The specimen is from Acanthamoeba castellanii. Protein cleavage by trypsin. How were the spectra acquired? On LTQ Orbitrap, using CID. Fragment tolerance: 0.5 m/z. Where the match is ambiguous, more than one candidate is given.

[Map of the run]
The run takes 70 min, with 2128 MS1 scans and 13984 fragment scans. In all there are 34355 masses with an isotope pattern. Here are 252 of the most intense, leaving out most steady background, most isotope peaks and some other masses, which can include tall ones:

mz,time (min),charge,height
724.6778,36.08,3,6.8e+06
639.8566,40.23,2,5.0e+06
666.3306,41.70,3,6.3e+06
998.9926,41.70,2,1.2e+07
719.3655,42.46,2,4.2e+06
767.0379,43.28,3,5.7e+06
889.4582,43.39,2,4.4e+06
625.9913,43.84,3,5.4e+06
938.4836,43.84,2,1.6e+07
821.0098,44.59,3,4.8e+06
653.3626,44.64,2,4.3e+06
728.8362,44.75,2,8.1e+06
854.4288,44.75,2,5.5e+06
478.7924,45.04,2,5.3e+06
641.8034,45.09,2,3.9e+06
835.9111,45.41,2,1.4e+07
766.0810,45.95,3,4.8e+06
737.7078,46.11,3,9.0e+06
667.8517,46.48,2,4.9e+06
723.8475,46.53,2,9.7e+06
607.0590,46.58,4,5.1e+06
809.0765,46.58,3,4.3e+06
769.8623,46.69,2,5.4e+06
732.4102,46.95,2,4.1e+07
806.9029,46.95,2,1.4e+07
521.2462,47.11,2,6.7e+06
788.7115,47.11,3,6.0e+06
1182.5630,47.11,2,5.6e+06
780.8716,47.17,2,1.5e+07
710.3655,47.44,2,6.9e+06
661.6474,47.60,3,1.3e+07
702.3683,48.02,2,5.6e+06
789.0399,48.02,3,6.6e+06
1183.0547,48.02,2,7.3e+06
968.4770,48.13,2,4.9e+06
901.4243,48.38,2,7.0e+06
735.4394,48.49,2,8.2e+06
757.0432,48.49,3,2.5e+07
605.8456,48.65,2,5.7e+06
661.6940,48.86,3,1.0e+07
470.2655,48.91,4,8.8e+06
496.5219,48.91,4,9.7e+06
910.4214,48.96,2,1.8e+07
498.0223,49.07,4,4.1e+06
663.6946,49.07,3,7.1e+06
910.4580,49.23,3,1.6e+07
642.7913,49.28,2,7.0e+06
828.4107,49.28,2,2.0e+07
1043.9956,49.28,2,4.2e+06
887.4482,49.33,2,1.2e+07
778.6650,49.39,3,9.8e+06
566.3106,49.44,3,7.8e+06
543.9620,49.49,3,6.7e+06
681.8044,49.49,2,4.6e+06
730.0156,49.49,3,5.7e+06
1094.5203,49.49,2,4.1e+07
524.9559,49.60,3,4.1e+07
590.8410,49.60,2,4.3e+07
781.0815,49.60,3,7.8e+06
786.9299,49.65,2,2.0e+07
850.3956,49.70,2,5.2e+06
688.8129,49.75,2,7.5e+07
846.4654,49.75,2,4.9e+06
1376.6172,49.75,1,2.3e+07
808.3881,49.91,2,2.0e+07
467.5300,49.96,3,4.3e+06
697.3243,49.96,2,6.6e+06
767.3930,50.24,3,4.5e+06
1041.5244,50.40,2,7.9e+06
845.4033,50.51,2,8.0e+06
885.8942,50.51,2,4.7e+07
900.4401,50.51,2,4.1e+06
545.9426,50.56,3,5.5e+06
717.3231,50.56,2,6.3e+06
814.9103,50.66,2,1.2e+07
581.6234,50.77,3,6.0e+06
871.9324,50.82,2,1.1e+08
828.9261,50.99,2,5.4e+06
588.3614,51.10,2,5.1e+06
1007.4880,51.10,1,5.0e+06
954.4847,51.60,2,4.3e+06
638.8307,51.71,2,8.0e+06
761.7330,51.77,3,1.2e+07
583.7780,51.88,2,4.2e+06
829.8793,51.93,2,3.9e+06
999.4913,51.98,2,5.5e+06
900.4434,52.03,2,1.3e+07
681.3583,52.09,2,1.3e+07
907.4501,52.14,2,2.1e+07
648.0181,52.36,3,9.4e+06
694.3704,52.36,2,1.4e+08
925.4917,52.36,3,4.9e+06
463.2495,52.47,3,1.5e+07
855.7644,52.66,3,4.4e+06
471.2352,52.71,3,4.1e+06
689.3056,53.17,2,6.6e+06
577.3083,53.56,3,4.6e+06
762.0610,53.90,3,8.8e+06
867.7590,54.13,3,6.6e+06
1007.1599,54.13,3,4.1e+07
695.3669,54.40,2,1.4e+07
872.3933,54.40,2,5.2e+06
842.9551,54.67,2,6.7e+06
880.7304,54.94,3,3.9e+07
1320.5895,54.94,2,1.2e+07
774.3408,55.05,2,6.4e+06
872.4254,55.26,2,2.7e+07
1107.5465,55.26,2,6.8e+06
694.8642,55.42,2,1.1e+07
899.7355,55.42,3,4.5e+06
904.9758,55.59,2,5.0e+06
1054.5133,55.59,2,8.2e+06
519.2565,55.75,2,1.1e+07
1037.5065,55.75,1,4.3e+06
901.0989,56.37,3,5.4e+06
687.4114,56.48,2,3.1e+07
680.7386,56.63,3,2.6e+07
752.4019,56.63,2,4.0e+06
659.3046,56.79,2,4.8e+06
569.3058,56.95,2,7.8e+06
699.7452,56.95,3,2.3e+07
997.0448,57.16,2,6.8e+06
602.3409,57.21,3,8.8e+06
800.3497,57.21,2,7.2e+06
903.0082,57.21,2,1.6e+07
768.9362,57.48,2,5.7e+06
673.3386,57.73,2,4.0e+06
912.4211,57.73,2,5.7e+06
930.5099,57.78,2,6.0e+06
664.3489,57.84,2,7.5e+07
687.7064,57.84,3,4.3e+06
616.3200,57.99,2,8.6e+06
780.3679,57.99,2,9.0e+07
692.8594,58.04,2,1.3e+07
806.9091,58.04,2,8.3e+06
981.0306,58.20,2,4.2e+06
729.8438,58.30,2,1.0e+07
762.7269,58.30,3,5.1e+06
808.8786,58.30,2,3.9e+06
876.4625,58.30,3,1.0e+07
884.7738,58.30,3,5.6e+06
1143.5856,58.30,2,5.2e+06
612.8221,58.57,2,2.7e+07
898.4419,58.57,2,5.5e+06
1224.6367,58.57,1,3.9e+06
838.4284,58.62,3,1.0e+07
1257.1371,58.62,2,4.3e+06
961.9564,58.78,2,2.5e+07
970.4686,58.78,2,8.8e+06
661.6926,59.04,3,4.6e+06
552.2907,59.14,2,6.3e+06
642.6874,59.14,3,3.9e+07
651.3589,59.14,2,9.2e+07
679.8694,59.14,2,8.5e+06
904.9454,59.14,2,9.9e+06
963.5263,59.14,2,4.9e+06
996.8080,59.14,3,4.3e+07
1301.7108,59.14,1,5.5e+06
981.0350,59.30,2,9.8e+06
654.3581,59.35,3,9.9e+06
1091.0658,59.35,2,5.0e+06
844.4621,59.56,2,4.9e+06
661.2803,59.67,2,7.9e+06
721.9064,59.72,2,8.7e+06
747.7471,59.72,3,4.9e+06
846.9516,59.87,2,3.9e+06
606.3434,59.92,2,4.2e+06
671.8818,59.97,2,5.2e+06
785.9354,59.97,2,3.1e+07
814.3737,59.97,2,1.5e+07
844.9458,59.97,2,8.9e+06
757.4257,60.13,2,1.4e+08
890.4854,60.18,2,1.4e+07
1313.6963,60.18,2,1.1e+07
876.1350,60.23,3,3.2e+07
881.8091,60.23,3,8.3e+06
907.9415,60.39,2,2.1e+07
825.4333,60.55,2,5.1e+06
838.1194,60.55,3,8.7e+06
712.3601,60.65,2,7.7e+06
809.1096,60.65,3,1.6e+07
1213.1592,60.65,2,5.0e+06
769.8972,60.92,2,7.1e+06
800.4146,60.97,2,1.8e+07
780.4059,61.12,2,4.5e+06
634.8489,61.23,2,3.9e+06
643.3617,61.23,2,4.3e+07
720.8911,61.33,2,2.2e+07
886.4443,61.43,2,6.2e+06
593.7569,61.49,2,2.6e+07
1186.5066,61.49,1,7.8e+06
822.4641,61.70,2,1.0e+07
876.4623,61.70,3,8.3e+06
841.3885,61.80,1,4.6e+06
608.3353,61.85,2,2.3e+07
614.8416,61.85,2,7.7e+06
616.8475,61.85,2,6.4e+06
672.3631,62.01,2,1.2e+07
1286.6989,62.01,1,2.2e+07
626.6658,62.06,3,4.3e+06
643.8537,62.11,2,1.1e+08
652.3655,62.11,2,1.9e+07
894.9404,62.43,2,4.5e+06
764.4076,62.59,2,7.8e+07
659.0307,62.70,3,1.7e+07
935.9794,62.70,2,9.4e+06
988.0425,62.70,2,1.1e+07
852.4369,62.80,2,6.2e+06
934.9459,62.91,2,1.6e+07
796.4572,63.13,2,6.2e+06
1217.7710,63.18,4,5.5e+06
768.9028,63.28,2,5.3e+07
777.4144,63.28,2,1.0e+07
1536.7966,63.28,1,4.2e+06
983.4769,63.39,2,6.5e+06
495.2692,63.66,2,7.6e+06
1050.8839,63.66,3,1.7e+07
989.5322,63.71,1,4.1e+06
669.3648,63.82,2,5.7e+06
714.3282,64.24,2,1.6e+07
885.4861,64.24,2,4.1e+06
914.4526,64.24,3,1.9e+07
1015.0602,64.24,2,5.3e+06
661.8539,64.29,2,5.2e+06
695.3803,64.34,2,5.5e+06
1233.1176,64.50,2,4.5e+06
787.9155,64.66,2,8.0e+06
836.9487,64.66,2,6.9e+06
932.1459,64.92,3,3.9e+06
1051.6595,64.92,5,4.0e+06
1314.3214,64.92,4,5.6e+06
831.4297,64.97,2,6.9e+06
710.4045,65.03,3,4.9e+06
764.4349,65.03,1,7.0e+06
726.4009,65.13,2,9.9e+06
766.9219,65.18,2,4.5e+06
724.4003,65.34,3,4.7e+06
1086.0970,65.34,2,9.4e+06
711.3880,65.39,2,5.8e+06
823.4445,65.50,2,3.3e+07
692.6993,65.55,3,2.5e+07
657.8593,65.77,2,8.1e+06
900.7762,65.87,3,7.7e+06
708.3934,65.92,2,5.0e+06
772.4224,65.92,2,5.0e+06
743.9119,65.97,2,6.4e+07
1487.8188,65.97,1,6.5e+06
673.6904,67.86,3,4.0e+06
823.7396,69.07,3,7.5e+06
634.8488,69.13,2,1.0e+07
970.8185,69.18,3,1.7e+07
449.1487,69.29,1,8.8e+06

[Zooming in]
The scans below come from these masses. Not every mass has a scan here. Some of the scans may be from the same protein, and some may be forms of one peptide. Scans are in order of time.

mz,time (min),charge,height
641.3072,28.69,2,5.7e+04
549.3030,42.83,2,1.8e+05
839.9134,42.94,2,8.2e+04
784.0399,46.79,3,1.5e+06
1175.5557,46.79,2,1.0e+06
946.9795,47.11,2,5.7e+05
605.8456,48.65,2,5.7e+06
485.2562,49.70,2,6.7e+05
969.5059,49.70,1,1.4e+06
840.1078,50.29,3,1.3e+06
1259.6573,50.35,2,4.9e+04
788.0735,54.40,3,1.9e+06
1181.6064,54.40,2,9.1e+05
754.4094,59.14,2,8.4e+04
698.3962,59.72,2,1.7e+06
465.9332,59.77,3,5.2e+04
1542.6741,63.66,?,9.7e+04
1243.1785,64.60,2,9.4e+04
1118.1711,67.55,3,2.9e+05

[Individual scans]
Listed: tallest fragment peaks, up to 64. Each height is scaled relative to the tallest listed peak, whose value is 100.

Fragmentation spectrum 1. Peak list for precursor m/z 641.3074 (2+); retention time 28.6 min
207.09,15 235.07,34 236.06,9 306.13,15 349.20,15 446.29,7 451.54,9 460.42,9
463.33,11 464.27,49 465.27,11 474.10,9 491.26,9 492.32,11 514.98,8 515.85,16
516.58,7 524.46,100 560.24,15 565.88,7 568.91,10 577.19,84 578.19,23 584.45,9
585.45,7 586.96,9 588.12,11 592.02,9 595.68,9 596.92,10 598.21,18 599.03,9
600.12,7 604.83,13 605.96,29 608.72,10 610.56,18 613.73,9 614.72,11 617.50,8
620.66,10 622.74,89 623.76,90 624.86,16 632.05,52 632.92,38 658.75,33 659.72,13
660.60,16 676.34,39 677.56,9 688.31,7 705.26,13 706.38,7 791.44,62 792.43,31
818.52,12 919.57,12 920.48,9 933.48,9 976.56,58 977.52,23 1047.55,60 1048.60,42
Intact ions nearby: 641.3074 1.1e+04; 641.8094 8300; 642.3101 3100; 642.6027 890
Annotation:
m/z 524.46: y10++
m/z 577.19: y5+
m/z 791.44: y7+
m/z 1047.55: y10+
m/z 976.56: y9+
m/z 632.05: precursor-H2O++
m/z 464.27: y4+
m/z 1048.60: y10+ isotope
m/z 676.34: y6+
m/z 235.07: b2+
m/z 792.43: y7+ isotope
m/z 977.52: y9+ isotope
m/z 578.19: y5+ isotope
m/z 306.13: b3+
m/z 207.09: a2+
m/z 560.24: y5-NH3+ or y11++
m/z 349.20: y3+
m/z 705.26: b7+
m/z 818.52: b8+
m/z 919.57: y8+
m/z 588.12: b6-H2O+
m/z 465.27: y4+ isotope
m/z 463.33: a5+
m/z 460.42: y8++
m/z 933.48: b9+
m/z 474.10: b5-NH3+
m/z 491.26: b5+
m/z 446.29: y4-H2O+
m/z 706.38: b7+ isotope
m/z 688.31: b7-NH3+
Top hit: YAAGQDVLDSSR (0.99)
Source protein: Chorismate mutase, putative (ACA1_069820, L8HDT6)

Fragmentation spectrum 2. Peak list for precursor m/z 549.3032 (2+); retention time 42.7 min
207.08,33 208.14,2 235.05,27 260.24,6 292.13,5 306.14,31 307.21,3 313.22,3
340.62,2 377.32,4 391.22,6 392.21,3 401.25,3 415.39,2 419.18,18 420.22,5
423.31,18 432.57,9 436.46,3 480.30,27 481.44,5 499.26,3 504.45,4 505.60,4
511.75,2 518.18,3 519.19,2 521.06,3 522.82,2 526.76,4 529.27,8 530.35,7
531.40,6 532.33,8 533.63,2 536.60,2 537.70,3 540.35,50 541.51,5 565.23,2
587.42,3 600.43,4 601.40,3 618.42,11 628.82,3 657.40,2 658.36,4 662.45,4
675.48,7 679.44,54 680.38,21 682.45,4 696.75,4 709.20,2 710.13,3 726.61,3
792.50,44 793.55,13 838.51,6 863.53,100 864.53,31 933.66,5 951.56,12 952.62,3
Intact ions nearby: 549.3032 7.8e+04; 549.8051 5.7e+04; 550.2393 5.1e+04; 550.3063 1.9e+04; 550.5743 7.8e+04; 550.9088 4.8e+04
Annotation:
m/z 863.53: y8+
m/z 679.44: y6+
m/z 540.35: precursor-H2O++
m/z 792.50: y7+
m/z 207.08: a2+
m/z 306.14: b3+
m/z 864.53: y8+ isotope
m/z 235.05: b2+
m/z 480.30: y4+
m/z 680.38: y6+ isotope
m/z 419.18: b4+
m/z 423.31: y3+
m/z 793.55: y7+ isotope
m/z 951.56: b9+
m/z 618.42: b6+
m/z 432.57: y8++
m/z 529.27: b5-H2O+
m/z 675.48: b7+
m/z 391.22: a4+
m/z 260.24: y2+
m/z 838.51: b8+
m/z 420.22: b4+ isotope
m/z 481.44: y4+ isotope
m/z 658.36: b7-NH3+
m/z 600.43: b6-H2O+
m/z 662.45: y6-NH3+
m/z 952.62: b9+ isotope
m/z 401.25: b4-H2O+
m/z 657.40: b7-H2O+
Top hit: SFALQAGYIK (0.99)
Source protein: Chorismate mutase, putative (ACA1_069820, L8HDT6)

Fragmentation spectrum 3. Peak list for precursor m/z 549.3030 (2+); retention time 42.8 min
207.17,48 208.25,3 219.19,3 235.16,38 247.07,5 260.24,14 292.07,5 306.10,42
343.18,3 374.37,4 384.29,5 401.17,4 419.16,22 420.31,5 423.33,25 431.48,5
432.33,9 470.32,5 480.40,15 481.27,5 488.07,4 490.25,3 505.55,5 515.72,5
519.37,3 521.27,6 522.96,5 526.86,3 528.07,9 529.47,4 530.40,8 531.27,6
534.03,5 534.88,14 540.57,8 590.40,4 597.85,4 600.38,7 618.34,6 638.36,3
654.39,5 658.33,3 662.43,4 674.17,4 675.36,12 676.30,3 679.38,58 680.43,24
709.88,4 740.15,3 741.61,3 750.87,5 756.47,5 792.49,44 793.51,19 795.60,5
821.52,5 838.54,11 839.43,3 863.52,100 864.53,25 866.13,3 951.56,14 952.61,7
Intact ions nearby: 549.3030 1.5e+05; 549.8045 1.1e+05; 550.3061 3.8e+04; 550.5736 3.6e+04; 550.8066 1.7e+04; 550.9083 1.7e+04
Same precursor as scan 2 and at about the same time. The peaks in common include scan 2's b9+, y2+, y3+, y4+, y6+, y7+, y8+ and y8++.
Annotation:
m/z 863.52: y8+
m/z 679.38: y6+
m/z 207.17: a2+
m/z 792.49: y7+
m/z 306.10: b3+
m/z 235.16: b2+
m/z 864.53: y8+ isotope
m/z 423.33: y3+
m/z 680.43: y6+ isotope
m/z 419.16: b4+
m/z 793.51: y7+ isotope
m/z 480.40: y4+
m/z 951.56: b9+
m/z 260.24: y2+
m/z 675.36: b7+
m/z 838.54: b8+
m/z 432.33: y8++
m/z 600.38: b6-H2O+
m/z 952.61: b9+ isotope
m/z 618.34: b6+
m/z 481.27: y4+ isotope
m/z 420.31: b4+ isotope
m/z 662.43: y6-NH3+
m/z 401.17: b4-H2O+
m/z 590.40: a6+
m/z 839.43: b8+ isotope
m/z 658.33: b7-NH3+
m/z 676.30: b7+ isotope
m/z 519.37: a5+
Top hit: SFALQAGYIK (0.99)
Source protein: Chorismate mutase, putative (ACA1_069820, L8HDT6)

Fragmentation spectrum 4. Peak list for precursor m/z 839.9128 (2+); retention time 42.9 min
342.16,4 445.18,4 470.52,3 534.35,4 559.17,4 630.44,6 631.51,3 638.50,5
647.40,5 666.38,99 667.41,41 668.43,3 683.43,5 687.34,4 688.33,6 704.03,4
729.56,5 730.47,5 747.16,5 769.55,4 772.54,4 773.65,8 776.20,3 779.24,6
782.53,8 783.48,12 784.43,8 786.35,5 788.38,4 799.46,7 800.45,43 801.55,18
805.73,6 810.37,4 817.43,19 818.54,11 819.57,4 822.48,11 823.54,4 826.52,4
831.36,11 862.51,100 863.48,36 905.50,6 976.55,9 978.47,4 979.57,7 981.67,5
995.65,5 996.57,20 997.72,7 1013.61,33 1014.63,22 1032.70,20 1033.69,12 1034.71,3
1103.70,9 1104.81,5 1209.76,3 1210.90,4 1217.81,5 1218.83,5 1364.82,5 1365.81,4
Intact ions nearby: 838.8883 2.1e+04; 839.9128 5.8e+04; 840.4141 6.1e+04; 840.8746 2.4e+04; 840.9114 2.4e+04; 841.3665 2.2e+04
Annotation:
m/z 862.51: y8+
m/z 666.38: y6+
m/z 800.45: b8-NH3+
m/z 667.41: y6+ isotope
m/z 863.48: y8+ isotope
m/z 1013.61: b10+
m/z 996.57: b10-NH3+
m/z 1032.70: y10+
m/z 817.43: b8+
m/z 801.55: b8-NH3+ isotope
m/z 1033.69: y10+ isotope
m/z 818.54: b8+ isotope
m/z 1103.70: y11+
m/z 799.46: b8-H2O+
m/z 997.72: b10-NH3+ isotope
m/z 630.44: b6-NH3+
m/z 647.40: b6+
m/z 1104.81: y11+ isotope
m/z 995.65: b10-H2O+
m/z 1364.82: y13+
m/z 1217.81: y12+
m/z 1365.81: y13+ isotope
m/z 342.16: y3+
m/z 445.18: b4-NH3+
m/z 687.34: b7-NH3+
m/z 1209.76: b12+
Top hit: NAEFNAGLPVPVQHAD (0.99)
Source protein: Chorismate mutase, putative (ACA1_069820, L8HDT6)

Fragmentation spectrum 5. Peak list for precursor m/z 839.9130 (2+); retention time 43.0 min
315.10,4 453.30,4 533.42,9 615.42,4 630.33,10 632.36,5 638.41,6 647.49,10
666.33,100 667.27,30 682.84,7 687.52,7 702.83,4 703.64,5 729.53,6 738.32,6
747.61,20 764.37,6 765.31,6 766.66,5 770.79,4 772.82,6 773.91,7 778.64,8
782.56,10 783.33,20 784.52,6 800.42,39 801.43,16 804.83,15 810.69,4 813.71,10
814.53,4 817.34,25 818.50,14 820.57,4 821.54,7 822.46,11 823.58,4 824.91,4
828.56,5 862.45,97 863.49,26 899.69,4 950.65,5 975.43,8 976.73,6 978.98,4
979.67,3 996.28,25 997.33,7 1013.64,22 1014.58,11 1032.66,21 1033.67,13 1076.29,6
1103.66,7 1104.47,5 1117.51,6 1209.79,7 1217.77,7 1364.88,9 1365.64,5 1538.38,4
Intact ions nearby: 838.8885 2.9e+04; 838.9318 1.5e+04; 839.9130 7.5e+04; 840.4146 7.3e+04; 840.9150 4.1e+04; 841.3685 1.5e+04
The same precursor as scan 4 and at about the same time. The peaks in common include scan 4's b10+, b12+, y6+, y8+, y10+, y11+, y12+ and y13+.
Annotation:
m/z 666.33: y6+
m/z 862.45: y8+
m/z 800.42: b8-NH3+
m/z 667.27: y6+ isotope
m/z 863.49: y8+ isotope
m/z 817.34: b8+
m/z 1013.64: b10+
m/z 1032.66: y10+
m/z 783.33: y15++
m/z 747.61: y14++
m/z 801.43: b8-NH3+ isotope
m/z 818.50: b8+ isotope
m/z 1033.67: y10+ isotope
m/z 1014.58: b10+ isotope
m/z 630.33: b6-NH3+
m/z 647.49: b6+
m/z 1364.88: y13+
m/z 975.43: y9+
m/z 1209.79: b12+
m/z 682.84: y13++
m/z 687.52: b7-NH3+
m/z 1103.66: y11+
m/z 1217.77: y12+
m/z 765.31: y7+
m/z 1104.47: y11+ isotope
m/z 315.10: b3+
m/z 453.30: y4-NH3+
Top hit: NAEFNAGLPVPVQHAD (0.99)
Source protein: Chorismate mutase, putative (ACA1_069820, L8HDT6)

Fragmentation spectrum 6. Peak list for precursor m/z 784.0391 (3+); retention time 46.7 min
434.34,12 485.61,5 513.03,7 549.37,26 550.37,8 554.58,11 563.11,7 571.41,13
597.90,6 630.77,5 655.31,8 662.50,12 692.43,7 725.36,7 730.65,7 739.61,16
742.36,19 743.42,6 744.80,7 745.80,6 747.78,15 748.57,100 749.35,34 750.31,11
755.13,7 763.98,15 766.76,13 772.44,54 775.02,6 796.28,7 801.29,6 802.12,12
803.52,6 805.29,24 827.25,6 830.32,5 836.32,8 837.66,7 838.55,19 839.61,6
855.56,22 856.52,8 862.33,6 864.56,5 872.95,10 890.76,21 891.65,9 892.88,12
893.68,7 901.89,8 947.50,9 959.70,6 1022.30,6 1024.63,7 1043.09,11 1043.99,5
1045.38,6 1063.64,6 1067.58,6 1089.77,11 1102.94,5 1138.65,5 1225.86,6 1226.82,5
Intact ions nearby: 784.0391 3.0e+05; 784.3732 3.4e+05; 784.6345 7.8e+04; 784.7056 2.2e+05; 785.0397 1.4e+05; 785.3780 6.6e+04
Annotation:
m/z 748.57: y13++
m/z 549.37: y4+
m/z 805.29: y14++
m/z 855.56: b8+
m/z 890.76: y16++
m/z 838.55: b8-NH3+
m/z 742.36: b7+
m/z 739.61: y13-H2O++
m/z 571.41: b5+
m/z 662.50: y5+
m/z 434.34: y3+
m/z 856.52: b8+ isotope
m/z 550.37: y4+ isotope
m/z 1024.63: y8+
m/z 1067.58: b10+
m/z 743.42: b7+ isotope
m/z 839.61: b8-NH3+ isotope
m/z 1138.65: b11+
m/z 864.56: y7+
Top hit: SLEQLGNLPDASTC(cam)TTLDC(cam)VR (0.99)
Source protein: Chorismate mutase, putative (ACA1_069820, L8HDT6)

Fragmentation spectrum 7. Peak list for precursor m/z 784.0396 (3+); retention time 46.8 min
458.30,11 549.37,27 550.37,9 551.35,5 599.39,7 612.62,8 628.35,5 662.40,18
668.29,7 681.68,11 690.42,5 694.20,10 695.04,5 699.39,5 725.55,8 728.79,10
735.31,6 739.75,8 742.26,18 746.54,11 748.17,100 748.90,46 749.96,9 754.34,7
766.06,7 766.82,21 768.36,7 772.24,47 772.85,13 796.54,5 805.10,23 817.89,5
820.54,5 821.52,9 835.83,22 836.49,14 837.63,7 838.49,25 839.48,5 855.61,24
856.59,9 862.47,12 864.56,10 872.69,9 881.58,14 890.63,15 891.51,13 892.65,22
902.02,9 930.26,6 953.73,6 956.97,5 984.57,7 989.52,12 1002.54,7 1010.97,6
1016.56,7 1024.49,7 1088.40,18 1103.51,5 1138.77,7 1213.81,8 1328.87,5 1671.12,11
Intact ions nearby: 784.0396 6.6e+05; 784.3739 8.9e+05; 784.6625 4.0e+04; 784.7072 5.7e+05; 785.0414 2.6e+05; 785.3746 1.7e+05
Same precursor as scan 6 and at about the same time. Recurring here: scan 6's b11+, y4+, y5+, y7+, y8+, y13++, y14++ and y16++.
Annotation:
m/z 748.17: y13++
m/z 549.37: y4+
m/z 838.49: b8-NH3+
m/z 855.61: b8+
m/z 805.10: y14++
m/z 892.65: b17-H2O++
m/z 1088.40: b20++
m/z 742.26: b7+
m/z 662.40: y5+
m/z 890.63: y16++
m/z 881.58: y16-H2O++
m/z 746.54: y6-NH3+
m/z 458.30: b4+
m/z 864.56: y7+
m/z 550.37: y4+ isotope
m/z 856.59: b8+ isotope
m/z 725.55: b7-NH3+
m/z 1024.49: y8+
m/z 1138.77: b11+
m/z 1010.97: y18++
m/z 628.35: b6+
m/z 839.48: b8-NH3+ isotope
Top hit: SLEQLGNLPDASTC(cam)TTLDC(cam)VR (0.99)
Source protein: Chorismate mutase, putative (ACA1_069820, L8HDT6)

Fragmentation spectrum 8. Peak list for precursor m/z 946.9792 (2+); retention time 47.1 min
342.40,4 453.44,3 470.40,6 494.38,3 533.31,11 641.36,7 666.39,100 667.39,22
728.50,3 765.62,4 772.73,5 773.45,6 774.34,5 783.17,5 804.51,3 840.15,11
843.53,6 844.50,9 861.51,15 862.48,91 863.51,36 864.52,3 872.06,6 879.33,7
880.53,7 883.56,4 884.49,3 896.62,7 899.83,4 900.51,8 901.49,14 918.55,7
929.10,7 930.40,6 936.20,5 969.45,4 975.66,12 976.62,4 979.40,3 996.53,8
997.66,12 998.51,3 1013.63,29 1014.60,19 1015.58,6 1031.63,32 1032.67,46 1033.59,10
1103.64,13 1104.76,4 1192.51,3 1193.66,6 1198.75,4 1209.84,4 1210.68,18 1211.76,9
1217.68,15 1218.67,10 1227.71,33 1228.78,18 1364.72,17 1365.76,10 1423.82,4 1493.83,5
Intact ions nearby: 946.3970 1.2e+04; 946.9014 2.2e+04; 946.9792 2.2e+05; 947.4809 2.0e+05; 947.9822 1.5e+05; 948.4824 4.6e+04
Compared with scan 5, this peptide measures about 214.13 Da heavier. The peaks in common include scan 5's y6+, y8+, y9+, y10+, y11+, y12+, y13+ and y15++. Moved by the same mass: that scan's b6+ to 861.51 (b8+ here), b8+ to 1031.63 (b10+ here), b10+ to 1227.71 (b12+ here), b12+ to 1423.82 (b14+ here).
Annotation:
m/z 666.39: y6+
m/z 862.48: y8+
m/z 1032.67: y10+
m/z 863.51: y8+ isotope
m/z 1227.71: b12+
m/z 1031.63: b10+
m/z 1013.63: b10-H2O+
m/z 667.39: y6+ isotope
m/z 1228.78: b12+ isotope
m/z 1210.68: b12-NH3+
m/z 1364.72: y13+
m/z 1217.68: y12+
m/z 861.51: b8+
m/z 901.49: b9-NH3+
m/z 1103.64: y11+
m/z 975.66: y9+
m/z 840.15: y16++
m/z 1365.76: y13+ isotope
m/z 1218.67: y12+ isotope
m/z 1033.59: y10+ isotope
m/z 1211.76: b12-NH3+ isotope
m/z 844.50: y8-H2O+ or b8-NH3+
m/z 900.51: b9-H2O+
m/z 918.55: b9+
m/z 896.62: y17++
m/z 773.45: b7-NH3+
m/z 843.53: b8-H2O+
m/z 470.40: y4+
m/z 783.17: y15++
m/z 1493.83: y14+
m/z 976.62: y9+ isotope
m/z 1209.84: b12-H2O+
m/z 1104.76: y11+ isotope
m/z 1423.82: b14+
Top hit: TLNAEFNAGLPVPVQHAD (0.99)
Source protein: Chorismate mutase, putative (ACA1_069820, L8HDT6)

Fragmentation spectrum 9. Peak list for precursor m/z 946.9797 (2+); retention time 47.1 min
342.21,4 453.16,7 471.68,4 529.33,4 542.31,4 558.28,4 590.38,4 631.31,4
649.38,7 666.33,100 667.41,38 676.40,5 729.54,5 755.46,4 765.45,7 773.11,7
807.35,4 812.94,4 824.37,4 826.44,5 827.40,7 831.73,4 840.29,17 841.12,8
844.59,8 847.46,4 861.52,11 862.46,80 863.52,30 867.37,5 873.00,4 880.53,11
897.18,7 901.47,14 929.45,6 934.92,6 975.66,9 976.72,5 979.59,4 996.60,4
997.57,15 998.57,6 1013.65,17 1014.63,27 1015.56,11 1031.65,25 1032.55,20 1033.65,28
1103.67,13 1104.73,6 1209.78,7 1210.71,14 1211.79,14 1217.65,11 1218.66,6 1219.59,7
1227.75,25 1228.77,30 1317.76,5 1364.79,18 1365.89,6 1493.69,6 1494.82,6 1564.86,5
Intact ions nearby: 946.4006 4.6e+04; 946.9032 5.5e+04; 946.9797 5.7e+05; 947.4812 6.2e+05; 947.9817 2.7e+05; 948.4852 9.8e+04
The same precursor as scan 8 and at about the same time. Recurring here: that scan's y6+, y8+, y9+, y11+, y12+, y13+, y14+ and y16++.
Annotation:
m/z 666.33: y6+
m/z 862.46: y8+
m/z 667.41: y6+ isotope
m/z 863.52: y8+ isotope
m/z 1014.63: y10-H2O+ or b10-NH3+
m/z 1227.75: b12+
m/z 1031.65: b10+
m/z 1364.79: y13+
m/z 1013.65: b10-H2O+
m/z 840.29: y16++
m/z 1210.71: b12-NH3+
m/z 901.47: b9-NH3+
m/z 1103.67: y11+
m/z 861.52: b8+
m/z 1217.65: y12+
m/z 880.53: b17++
m/z 975.66: y9+
m/z 649.38: y6-NH3+
m/z 765.45: y7+
m/z 1209.78: b12-H2O+
m/z 453.16: y4-NH3+
m/z 1365.89: y13+ isotope
m/z 1493.69: y14+
m/z 1104.73: y11+ isotope
m/z 1218.66: y12+ isotope
m/z 1494.82: y14+ isotope
m/z 976.72: y9+ isotope
m/z 676.40: b6+
m/z 1564.86: y15+
m/z 529.33: b5+
m/z 342.21: y3+
Top hit: TLNAEFNAGLPVPVQHAD (0.99)
Source protein: Chorismate mutase, putative (ACA1_069820, L8HDT6)

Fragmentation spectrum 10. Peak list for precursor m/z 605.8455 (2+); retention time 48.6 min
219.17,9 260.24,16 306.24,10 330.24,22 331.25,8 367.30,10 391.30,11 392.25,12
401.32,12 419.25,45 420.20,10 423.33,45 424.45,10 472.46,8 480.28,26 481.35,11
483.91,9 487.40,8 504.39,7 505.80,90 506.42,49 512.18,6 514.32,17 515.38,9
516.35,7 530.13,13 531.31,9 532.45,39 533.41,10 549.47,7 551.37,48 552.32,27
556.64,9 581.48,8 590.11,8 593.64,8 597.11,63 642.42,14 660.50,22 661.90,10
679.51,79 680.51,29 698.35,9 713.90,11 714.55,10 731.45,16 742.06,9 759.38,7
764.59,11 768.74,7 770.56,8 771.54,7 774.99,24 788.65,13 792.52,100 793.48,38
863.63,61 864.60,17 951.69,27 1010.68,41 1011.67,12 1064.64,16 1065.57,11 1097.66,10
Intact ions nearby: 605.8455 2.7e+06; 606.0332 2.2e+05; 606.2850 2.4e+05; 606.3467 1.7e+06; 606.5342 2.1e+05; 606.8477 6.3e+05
Relative to scan 2, this peptide measures about 113.08 Da heavier. The peaks in common include scan 2's y2+, y3+, y4+, y6+, y7+ and y8+. Moved by the same mass: that scan's b3+ to 419.25 (b4+ here), b4+ to 532.45 (b5+ here), b6+ to 731.45 (b7+ here), b8+ to 951.69 (b9+ here), b9+ to 1064.64 (b10+ here).
Annotation:
m/z 792.52: y7+
m/z 505.80: y9++
m/z 679.51: y6+
m/z 597.11: precursor-H2O++
m/z 863.63: y8+
m/z 551.37: y5+
m/z 419.25: b4+
m/z 423.33: y3+
m/z 1010.68: y9+
m/z 532.45: b5+
m/z 793.48: y7+ isotope
m/z 680.51: y6+ isotope
m/z 951.69: b9+
m/z 480.28: y4+
m/z 330.24: b3-H2O+
m/z 660.50: b6+
m/z 514.32: b5-H2O+
m/z 864.60: y8+ isotope
m/z 1064.64: b10+
m/z 731.45: b7+
m/z 260.24: y2+
m/z 642.42: b6-H2O+
m/z 401.32: b4-H2O+
m/z 1011.67: y9+ isotope
m/z 481.35: y4+ isotope
m/z 1065.57: b10+ isotope
m/z 391.30: a4+
m/z 1097.66: y10+
m/z 533.41: b5+ isotope
m/z 420.20: b4+ isotope
m/z 424.45: y3+ isotope
m/z 770.56: b8-H2O+
m/z 549.47: y10++
m/z 504.39: a5+
Top hit: LSFALQAGYIK (0.99)
Source protein: Chorismate mutase, putative (ACA1_069820, L8HDT6)

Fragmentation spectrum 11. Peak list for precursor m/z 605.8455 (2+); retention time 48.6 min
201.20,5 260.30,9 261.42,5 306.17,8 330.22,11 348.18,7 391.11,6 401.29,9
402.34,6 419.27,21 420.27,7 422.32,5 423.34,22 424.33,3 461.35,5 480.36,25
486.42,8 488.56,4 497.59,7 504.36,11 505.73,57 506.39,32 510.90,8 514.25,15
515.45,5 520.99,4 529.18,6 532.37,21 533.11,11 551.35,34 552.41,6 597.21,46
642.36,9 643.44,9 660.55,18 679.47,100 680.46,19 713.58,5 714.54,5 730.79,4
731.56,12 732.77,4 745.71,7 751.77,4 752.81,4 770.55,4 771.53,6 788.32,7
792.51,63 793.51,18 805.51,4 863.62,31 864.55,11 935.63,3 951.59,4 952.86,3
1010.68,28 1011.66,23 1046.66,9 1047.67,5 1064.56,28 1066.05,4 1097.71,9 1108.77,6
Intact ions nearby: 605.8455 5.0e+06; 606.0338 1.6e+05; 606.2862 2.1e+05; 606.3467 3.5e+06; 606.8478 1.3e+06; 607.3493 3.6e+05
Same precursor as scan 10 and at about the same time. Recurring here: that scan's y4+, y5+, y6+, y7+, y8+, y9+, y9++ and y10+.
Annotation:
m/z 679.47: y6+
m/z 792.51: y7+
m/z 505.73: y9++
m/z 597.21: precursor-H2O++
m/z 551.35: y5+
m/z 863.62: y8+
m/z 1010.68: y9+
m/z 1064.56: b10+
m/z 480.36: y4+
m/z 423.34: y3+
m/z 532.37: b5+
m/z 419.27: b4+
m/z 680.46: y6+ isotope
m/z 793.51: y7+ isotope
m/z 660.55: b6+
m/z 731.56: b7+
m/z 864.55: y8+ isotope
m/z 504.36: a5+
m/z 330.22: b3-H2O+
m/z 642.36: b6-H2O+
m/z 1046.66: b10-H2O+
m/z 401.29: b4-H2O+
m/z 260.30: y2+
m/z 1097.71: y10+
m/z 420.27: b4+ isotope
m/z 348.18: b3+
m/z 771.53: b8-NH3+
m/z 552.41: y5+ isotope
m/z 201.20: b2+
m/z 714.54: b7-NH3+
m/z 713.58: b7-H2O+
m/z 770.55: b8-H2O+
m/z 951.59: b9+
m/z 424.33: y3+ isotope
Top hit: LSFALQAGYIK (0.99)
Source protein: Chorismate mutase, putative (ACA1_069820, L8HDT6)

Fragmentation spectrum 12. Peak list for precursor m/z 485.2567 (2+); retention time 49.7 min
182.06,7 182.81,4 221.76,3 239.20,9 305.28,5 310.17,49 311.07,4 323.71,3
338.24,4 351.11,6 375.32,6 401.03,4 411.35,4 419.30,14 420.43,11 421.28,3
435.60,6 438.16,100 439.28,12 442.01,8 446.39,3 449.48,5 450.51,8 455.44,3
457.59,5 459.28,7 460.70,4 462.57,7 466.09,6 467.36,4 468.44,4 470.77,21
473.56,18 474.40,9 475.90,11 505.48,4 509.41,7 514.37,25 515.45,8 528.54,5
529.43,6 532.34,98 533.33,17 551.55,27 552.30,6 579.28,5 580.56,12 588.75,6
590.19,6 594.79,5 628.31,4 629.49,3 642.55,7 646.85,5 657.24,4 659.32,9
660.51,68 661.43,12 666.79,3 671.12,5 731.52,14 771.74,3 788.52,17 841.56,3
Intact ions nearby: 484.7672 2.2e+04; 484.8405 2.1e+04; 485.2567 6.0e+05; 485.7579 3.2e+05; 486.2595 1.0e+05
Compared with scan 10, this peptide measures about 241.18 Da lighter. Shared peaks include that scan's b4+, b5+, b6+ and b7+. Shifted by that mass: scan 10's y3+ to 182.06 (y1+ here), y4+ to 239.20 (y2+ here), y5+ to 310.17 (y3+ here), y6+ to 438.16 (y4+ here).
Annotation:
m/z 438.16: y4+
m/z 532.34: b5+
m/z 660.51: b6+
m/z 310.17: y3+
m/z 514.37: b5-H2O+
m/z 533.33: b5+ isotope
m/z 788.52: b8+
m/z 419.30: b4+
m/z 731.52: b7+
m/z 439.28: y4+ isotope
m/z 661.43: b6+ isotope
m/z 239.20: y2+
m/z 515.45: b5-H2O+ isotope
m/z 182.06: y1+
Top hit: LSFALQAGY (0.99)
Source protein: Chorismate mutase, putative (ACA1_069820, L8HDT6)

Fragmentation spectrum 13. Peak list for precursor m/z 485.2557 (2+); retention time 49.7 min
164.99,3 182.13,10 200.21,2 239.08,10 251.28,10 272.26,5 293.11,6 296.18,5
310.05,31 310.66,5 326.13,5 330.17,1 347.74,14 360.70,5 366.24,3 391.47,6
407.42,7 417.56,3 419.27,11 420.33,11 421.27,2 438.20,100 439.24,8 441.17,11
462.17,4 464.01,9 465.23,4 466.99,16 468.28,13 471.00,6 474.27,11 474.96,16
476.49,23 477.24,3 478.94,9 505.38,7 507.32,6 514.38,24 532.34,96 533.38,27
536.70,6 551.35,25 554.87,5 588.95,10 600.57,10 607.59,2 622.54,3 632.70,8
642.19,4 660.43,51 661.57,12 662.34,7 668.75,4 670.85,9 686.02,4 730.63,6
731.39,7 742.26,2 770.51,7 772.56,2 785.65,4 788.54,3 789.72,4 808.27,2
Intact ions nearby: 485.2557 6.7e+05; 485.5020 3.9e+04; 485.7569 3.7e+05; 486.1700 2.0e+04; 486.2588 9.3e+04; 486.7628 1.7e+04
Same precursor as scan 12 and at about the same time. Recurring here: scan 12's b5+, b6+, b7+, b8+, y1+, y2+, y3+ and y4+.
Annotation:
m/z 438.20: y4+
m/z 532.34: b5+
m/z 660.43: b6+
m/z 310.05: y3+
m/z 533.38: b5+ isotope
m/z 551.35: y5+
m/z 514.38: b5-H2O+
m/z 476.49: precursor-H2O++
m/z 661.57: b6+ isotope
m/z 419.27: b4+
m/z 182.13: y1+
m/z 239.08: y2+
m/z 439.24: y4+ isotope
m/z 731.39: b7+
m/z 770.51: b8-H2O+
m/z 788.54: b8+
m/z 330.17: b3-H2O+
Top hit: LSFALQAGY (0.99)
Source protein: Chorismate mutase, putative (ACA1_069820, L8HDT6)

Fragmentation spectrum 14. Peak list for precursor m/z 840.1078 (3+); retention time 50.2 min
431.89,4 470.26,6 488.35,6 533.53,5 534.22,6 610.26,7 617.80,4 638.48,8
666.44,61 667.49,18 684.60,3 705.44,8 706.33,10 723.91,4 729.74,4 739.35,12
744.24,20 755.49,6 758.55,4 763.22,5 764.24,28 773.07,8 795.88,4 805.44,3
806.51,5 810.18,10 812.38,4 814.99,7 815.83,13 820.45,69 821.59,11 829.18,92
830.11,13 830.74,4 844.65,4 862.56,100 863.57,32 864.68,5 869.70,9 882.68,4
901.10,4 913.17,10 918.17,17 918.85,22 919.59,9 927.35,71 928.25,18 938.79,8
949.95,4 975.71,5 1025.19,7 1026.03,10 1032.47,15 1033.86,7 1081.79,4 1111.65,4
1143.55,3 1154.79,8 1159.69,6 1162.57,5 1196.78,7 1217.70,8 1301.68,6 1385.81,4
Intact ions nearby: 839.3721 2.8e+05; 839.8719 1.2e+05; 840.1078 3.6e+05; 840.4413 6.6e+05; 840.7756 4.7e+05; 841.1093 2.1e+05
Against scan 9, the neutral mass is about 625.36 Da heavier. The peaks in common include that scan's y6+, y8+ and y12+. Moved by the same mass: scan 9's b5+ to 1154.79 (b10+ here), b6+ to 1301.68 (b11+ here).
Annotation:
m/z 862.56: y8+
m/z 829.18: b15++
m/z 927.35: b17++
m/z 666.44: y6+
m/z 863.57: y8+ isotope
m/z 744.24: b13++
m/z 667.49: y6+ isotope
m/z 918.17: b17-H2O++
m/z 1032.47: y10+
m/z 1217.70: y12+
m/z 1154.79: b10+
m/z 1025.19: b19++
m/z 470.26: y4+
m/z 1301.68: b11+
m/z 488.35: y9++
m/z 431.89: y8++
Top hit: RLQVETLNAEFNAGLPVPVQHAD (0.90)
Source protein: Chorismate mutase, putative (ACA1_069820, L8HDT6)

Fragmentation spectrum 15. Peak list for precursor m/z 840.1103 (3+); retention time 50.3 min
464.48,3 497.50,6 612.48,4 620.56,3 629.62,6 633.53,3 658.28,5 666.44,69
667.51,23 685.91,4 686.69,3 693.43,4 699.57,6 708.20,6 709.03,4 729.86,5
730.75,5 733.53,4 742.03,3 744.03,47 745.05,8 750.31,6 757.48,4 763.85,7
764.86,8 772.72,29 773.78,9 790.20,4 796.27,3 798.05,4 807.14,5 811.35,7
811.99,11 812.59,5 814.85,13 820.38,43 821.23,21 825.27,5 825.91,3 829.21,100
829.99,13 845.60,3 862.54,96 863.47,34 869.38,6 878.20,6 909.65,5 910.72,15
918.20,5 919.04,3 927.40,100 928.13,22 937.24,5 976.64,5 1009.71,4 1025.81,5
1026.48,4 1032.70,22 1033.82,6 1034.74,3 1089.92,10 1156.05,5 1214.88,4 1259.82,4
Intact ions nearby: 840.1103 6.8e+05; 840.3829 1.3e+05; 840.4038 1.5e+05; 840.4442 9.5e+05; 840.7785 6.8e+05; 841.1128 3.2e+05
The same precursor as scan 14 and at about the same time. Recurring here: that scan's b13++, b15++, b17++, y6+, y8+ and y10+.
Annotation:
m/z 927.40: b17++
m/z 829.21: b15++
m/z 862.54: y8+
m/z 666.44: y6+
m/z 744.03: b13++
m/z 820.38: b15-H2O++ or b15-NH3++
m/z 863.47: y8+ isotope
m/z 772.72: b14++
m/z 667.51: y6+ isotope
m/z 1032.70: y10+
m/z 1033.82: y10+ isotope
m/z 497.50: b4+
Top hit: RLQVETLNAEFNAGLPVPVQHAD (0.85)
Source protein: Chorismate mutase, putative (ACA1_069820, L8HDT6)

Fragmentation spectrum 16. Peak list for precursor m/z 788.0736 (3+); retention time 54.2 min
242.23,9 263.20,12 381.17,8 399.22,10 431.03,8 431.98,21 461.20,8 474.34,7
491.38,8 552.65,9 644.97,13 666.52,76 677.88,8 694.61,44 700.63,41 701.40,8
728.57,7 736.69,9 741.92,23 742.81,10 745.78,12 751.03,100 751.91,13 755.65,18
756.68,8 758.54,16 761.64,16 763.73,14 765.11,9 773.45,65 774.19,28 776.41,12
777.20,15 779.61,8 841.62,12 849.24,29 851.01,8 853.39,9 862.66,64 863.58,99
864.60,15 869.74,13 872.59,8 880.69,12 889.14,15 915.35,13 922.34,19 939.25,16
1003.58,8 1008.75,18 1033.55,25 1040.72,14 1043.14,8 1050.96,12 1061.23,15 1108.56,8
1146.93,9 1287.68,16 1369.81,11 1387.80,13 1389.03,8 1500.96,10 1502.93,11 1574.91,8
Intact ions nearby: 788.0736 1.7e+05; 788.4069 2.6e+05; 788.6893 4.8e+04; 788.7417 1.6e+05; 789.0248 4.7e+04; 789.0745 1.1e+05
Compared with scan 14, the neutral mass is about 156.10 Da lighter. Shared peaks include scan 14's y8+ and y8++. Moved by the same mass, divided by the ion's charge: scan 14's b15++ to 751.03 (b14++ here), b17++ to 849.24 (b16++ here).
Annotation:
m/z 751.03: b14++
m/z 862.66: y8+
m/z 694.61: b13++
m/z 849.24: b16++
m/z 741.92: b14-H2O++
m/z 431.98: y8++
m/z 1061.23: y20++
m/z 1387.80: b13+
m/z 1500.96: b14+
m/z 242.23: b2+
m/z 552.65: y11++
Top hit: LQVETLNAEFNAGLPVPVQHAD (0.90)
Source protein: Chorismate mutase, putative (ACA1_069820, L8HDT6)

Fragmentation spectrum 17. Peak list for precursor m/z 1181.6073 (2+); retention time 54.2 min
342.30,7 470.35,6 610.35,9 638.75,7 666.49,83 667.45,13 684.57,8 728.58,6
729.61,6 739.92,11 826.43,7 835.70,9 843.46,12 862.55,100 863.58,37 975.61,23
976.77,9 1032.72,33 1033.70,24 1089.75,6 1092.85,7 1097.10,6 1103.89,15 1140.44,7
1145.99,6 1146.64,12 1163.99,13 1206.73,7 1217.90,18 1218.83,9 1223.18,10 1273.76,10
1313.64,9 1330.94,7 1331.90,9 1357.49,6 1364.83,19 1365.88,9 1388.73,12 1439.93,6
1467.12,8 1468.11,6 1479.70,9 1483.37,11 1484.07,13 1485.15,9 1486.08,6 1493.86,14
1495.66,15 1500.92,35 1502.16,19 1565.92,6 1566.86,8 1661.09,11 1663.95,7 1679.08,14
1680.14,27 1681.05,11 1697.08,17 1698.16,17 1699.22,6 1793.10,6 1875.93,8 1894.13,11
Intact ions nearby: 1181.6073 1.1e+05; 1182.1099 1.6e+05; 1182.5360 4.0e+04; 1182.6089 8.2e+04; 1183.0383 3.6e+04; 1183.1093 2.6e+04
Relative to scan 14, the neutral mass is about 156.10 Da lighter. Recurring here: that scan's y6+, y8+, y10+ and y12+.
Annotation:
m/z 862.55: y8+
m/z 666.49: y6+
m/z 863.58: y8+ isotope
m/z 1500.92: b14+
m/z 1032.72: y10+
m/z 1033.70: y10+ isotope
m/z 975.61: y9+
m/z 1364.83: y13+
m/z 1217.90: y12+
m/z 1697.08: b16+
m/z 1698.16: b16+ isotope
m/z 1103.89: y11+
m/z 1679.08: b16-H2O+ or y16+
m/z 1493.86: y14+
m/z 976.77: y9+ isotope
m/z 1218.83: y12+ isotope
m/z 1365.88: y13+ isotope
m/z 684.57: b6+
m/z 342.30: y3+
m/z 1330.94: b12+
Top hit: LQVETLNAEFNAGLPVPVQHAD (0.99)
Source protein: Chorismate mutase, putative (ACA1_069820, L8HDT6)

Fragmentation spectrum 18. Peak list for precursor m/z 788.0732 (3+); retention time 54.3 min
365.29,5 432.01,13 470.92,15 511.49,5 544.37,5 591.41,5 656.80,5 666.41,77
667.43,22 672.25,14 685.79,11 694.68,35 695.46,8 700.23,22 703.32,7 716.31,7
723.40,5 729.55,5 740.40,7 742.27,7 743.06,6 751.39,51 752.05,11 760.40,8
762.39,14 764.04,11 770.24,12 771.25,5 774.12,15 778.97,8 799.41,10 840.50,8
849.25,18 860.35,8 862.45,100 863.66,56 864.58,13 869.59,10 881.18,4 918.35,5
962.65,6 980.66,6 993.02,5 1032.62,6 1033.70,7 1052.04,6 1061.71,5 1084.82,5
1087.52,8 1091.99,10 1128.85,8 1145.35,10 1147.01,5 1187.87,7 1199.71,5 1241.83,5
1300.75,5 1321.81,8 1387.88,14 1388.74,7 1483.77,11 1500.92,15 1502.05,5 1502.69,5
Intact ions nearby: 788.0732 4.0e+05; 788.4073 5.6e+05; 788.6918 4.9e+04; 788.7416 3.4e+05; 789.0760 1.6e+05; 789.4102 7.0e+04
Same precursor as scan 16 and at about the same time. Shared peaks include scan 16's b13+, b13++, b14+, b14++, b16++, y8+ and y8++.
Annotation:
m/z 862.45: y8+
m/z 666.41: y6+
m/z 751.39: b14++
m/z 694.68: b13++
m/z 667.43: y6+ isotope
m/z 849.25: b16++
m/z 774.12: y15-H2O++
m/z 1500.92: b14+
m/z 1387.88: b13+
m/z 432.01: y8++
m/z 799.41: b15++
m/z 869.59: b8+
m/z 1388.74: b13+ isotope
m/z 1032.62: y10+
m/z 980.66: b9-H2O+
m/z 1199.71: y12-H2O+
m/z 1502.05: b14+ isotope
Top hit: LQVETLNAEFNAGLPVPVQHAD (0.90)
Source protein: Chorismate mutase, putative (ACA1_069820, L8HDT6)

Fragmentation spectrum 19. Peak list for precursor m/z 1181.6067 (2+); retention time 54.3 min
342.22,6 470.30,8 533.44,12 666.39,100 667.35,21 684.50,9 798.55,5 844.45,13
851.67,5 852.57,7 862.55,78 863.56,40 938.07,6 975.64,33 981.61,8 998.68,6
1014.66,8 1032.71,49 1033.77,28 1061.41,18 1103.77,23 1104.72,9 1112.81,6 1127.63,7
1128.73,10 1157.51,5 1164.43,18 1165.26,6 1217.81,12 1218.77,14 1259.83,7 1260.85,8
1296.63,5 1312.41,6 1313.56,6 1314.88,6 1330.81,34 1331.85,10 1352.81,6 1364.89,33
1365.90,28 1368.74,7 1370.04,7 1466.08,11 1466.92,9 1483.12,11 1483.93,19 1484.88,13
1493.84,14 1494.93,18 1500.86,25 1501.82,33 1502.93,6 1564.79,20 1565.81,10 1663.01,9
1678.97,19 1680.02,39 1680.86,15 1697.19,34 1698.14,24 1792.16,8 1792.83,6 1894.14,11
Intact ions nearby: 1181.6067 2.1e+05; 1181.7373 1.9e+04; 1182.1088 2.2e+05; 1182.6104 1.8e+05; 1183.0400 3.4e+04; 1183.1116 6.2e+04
Same neutral mass as scan 16, in a different charge state and at about the same time. Shared peaks include scan 16's b14+, y8+ and y20++.
Annotation:
m/z 666.39: y6+
m/z 862.55: y8+
m/z 1032.71: y10+
m/z 863.56: y8+ isotope
m/z 1680.02: b16-NH3+
m/z 1330.81: b12+
m/z 1697.19: b16+
m/z 975.64: y9+
m/z 1364.89: y13+
m/z 1033.77: y10+ isotope
m/z 1365.90: y13+ isotope
m/z 1500.86: b14+
m/z 1698.14: b16+ isotope
m/z 1103.77: y11+
m/z 667.35: y6+ isotope
m/z 1564.79: y15+
m/z 1483.93: b14-NH3+
m/z 1678.97: y16+
m/z 1061.41: y20++
m/z 1680.86: b16-NH3+ isotope
m/z 1493.84: y14+
m/z 1484.88: b14-NH3+ isotope
m/z 1217.81: y12+
m/z 1128.73: b10-NH3+
m/z 1331.85: b12+ isotope
m/z 1565.81: y15+ isotope
m/z 1104.72: y11+ isotope
m/z 684.50: b6+
m/z 1792.16: y17+
m/z 1014.66: y10-H2O+
m/z 981.61: b9-NH3+
m/z 852.57: b8-NH3+
m/z 1127.63: b10-H2O+
m/z 1259.83: b11+
m/z 998.68: b9+
m/z 342.22: y3+
m/z 938.07: y18-H2O++
m/z 851.67: b8-H2O+
m/z 798.55: b7+
Top hit: LQVETLNAEFNAGLPVPVQHAD (0.99)
Source protein: Chorismate mutase, putative (ACA1_069820, L8HDT6)

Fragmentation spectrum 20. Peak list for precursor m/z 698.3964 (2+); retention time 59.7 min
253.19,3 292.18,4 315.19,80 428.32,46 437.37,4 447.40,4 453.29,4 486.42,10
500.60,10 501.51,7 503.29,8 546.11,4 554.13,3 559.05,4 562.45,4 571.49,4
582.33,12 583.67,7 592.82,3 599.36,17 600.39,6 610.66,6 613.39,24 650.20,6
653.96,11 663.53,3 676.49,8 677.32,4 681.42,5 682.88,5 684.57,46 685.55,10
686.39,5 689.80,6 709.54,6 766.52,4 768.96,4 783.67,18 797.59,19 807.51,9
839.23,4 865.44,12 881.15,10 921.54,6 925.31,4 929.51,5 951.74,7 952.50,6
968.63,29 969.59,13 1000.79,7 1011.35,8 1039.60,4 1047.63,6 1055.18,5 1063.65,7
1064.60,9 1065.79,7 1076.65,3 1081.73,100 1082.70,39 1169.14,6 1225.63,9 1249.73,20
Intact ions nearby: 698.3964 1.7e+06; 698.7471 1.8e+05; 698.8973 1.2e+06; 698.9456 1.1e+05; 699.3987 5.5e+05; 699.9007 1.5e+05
Annotation:
m/z 1081.73: b10+
m/z 315.19: y3+
m/z 428.32: y4+
m/z 684.57: y7+
m/z 1082.70: b10+ isotope
m/z 968.63: b9+
m/z 613.39: y6+
m/z 1249.73: b12+
m/z 797.59: y8+
m/z 783.67: b7+
m/z 599.36: b5+
m/z 969.59: b9+ isotope
m/z 582.33: b5-NH3+
m/z 685.55: y7+ isotope
m/z 486.42: b4+
m/z 1064.60: b10-NH3+
m/z 1063.65: b10-H2O+
m/z 1065.79: b10-NH3+ isotope
m/z 600.39: b5+ isotope
m/z 1039.60: y10+
m/z 766.52: b7-NH3+
m/z 571.49: a5+
Top hit: NLEELIANALPAK (0.99)
Source protein: Chorismate mutase, putative (ACA1_069820, L8HDT6)

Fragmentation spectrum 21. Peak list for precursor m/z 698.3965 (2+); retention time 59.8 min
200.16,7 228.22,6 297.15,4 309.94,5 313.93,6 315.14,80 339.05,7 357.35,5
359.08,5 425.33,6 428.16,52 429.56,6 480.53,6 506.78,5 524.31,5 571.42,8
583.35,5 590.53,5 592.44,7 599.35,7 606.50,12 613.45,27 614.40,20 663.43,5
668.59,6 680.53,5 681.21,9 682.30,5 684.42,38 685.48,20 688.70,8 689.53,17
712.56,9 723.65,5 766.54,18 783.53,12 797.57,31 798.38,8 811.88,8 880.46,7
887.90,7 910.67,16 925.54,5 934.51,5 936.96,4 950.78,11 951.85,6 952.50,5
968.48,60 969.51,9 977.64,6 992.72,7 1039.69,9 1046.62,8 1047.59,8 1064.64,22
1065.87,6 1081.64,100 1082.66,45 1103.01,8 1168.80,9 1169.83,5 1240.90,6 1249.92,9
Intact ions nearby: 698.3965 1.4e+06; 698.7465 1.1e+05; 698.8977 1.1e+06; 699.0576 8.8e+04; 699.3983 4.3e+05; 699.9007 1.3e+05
The same precursor as scan 20 and at about the same time. The peaks in common include that scan's b10+, b12+, y3+, y4+, y6+, y7+, y8+ and y10+.
Annotation:
m/z 1081.64: b10+
m/z 315.14: y3+
m/z 968.48: b9+
m/z 428.16: y4+
m/z 1082.66: b10+ isotope
m/z 684.42: y7+
m/z 797.57: y8+
m/z 613.45: y6+
m/z 1064.64: b10-NH3+
m/z 685.48: y7+ isotope
m/z 766.54: b7-NH3+
m/z 689.53: precursor-H2O++
m/z 910.67: y9+
m/z 783.53: b7+
m/z 1249.92: b12+
m/z 969.51: b9+ isotope
m/z 1168.80: y11+
m/z 712.56: b6+
m/z 1039.69: y10+
m/z 571.42: a5+
m/z 798.38: y8+ isotope
m/z 880.46: b8-NH3+
m/z 599.35: b5+
m/z 228.22: b2+
m/z 1169.83: y11+ isotope
m/z 357.35: b3+
Top hit: NLEELIANALPAK (0.99)
Source protein: Chorismate mutase, putative (ACA1_069820, L8HDT6)

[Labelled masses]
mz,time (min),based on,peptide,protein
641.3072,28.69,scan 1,YAAGQDVLDSSR,"Chorismate mutase, putative (L8HDT6)"
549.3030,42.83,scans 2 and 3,SFALQAGYIK,"Chorismate mutase, putative (L8HDT6)"
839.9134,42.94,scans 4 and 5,NAEFNAGLPVPVQHAD,"Chorismate mutase, putative (L8HDT6)"
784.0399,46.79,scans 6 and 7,SLEQLGNLPDASTC(cam)TTLDC(cam)VR,"Chorismate mutase, putative (L8HDT6)"
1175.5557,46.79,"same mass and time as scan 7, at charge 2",SLEQLGNLPDASTC(cam)TTLDC(cam)VR,"Chorismate mutase, putative (L8HDT6)"
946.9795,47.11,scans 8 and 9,TLNAEFNAGLPVPVQHAD,"Chorismate mutase, putative (L8HDT6)"
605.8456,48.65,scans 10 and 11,LSFALQAGYIK,"Chorismate mutase, putative (L8HDT6)"
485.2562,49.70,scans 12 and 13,LSFALQAGY,"Chorismate mutase, putative (L8HDT6)"
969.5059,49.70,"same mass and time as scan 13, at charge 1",LSFALQAGY,"Chorismate mutase, putative (L8HDT6)"
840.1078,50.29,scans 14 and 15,RLQVETLNAEFNAGLPVPVQHAD,"Chorismate mutase, putative (L8HDT6)"
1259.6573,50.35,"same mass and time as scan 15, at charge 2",RLQVETLNAEFNAGLPVPVQHAD,"Chorismate mutase, putative (L8HDT6)"
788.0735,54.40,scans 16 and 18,LQVETLNAEFNAGLPVPVQHAD,"Chorismate mutase, putative (L8HDT6)"
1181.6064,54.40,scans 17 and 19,LQVETLNAEFNAGLPVPVQHAD,"Chorismate mutase, putative (L8HDT6)"
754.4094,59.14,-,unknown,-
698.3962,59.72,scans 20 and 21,NLEELIANALPAK,"Chorismate mutase, putative (L8HDT6)"
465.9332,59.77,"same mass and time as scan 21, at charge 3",NLEELIANALPAK,"Chorismate mutase, putative (L8HDT6)"
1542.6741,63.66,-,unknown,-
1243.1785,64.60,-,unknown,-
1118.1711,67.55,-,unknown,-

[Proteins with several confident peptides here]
- Scans 1, 2, 3, 4, 5, 6, 7, 8, 9, 10, 11, 12, 13, 14, 15, 16, 17, 18, 19, 20 and 21: 10 peptides of Chorismate mutase, putative (ACA1_069820, L8HDT6). These scans cover residues 26-38, 76-96, 114-136 and 173-195 of its 195 residues.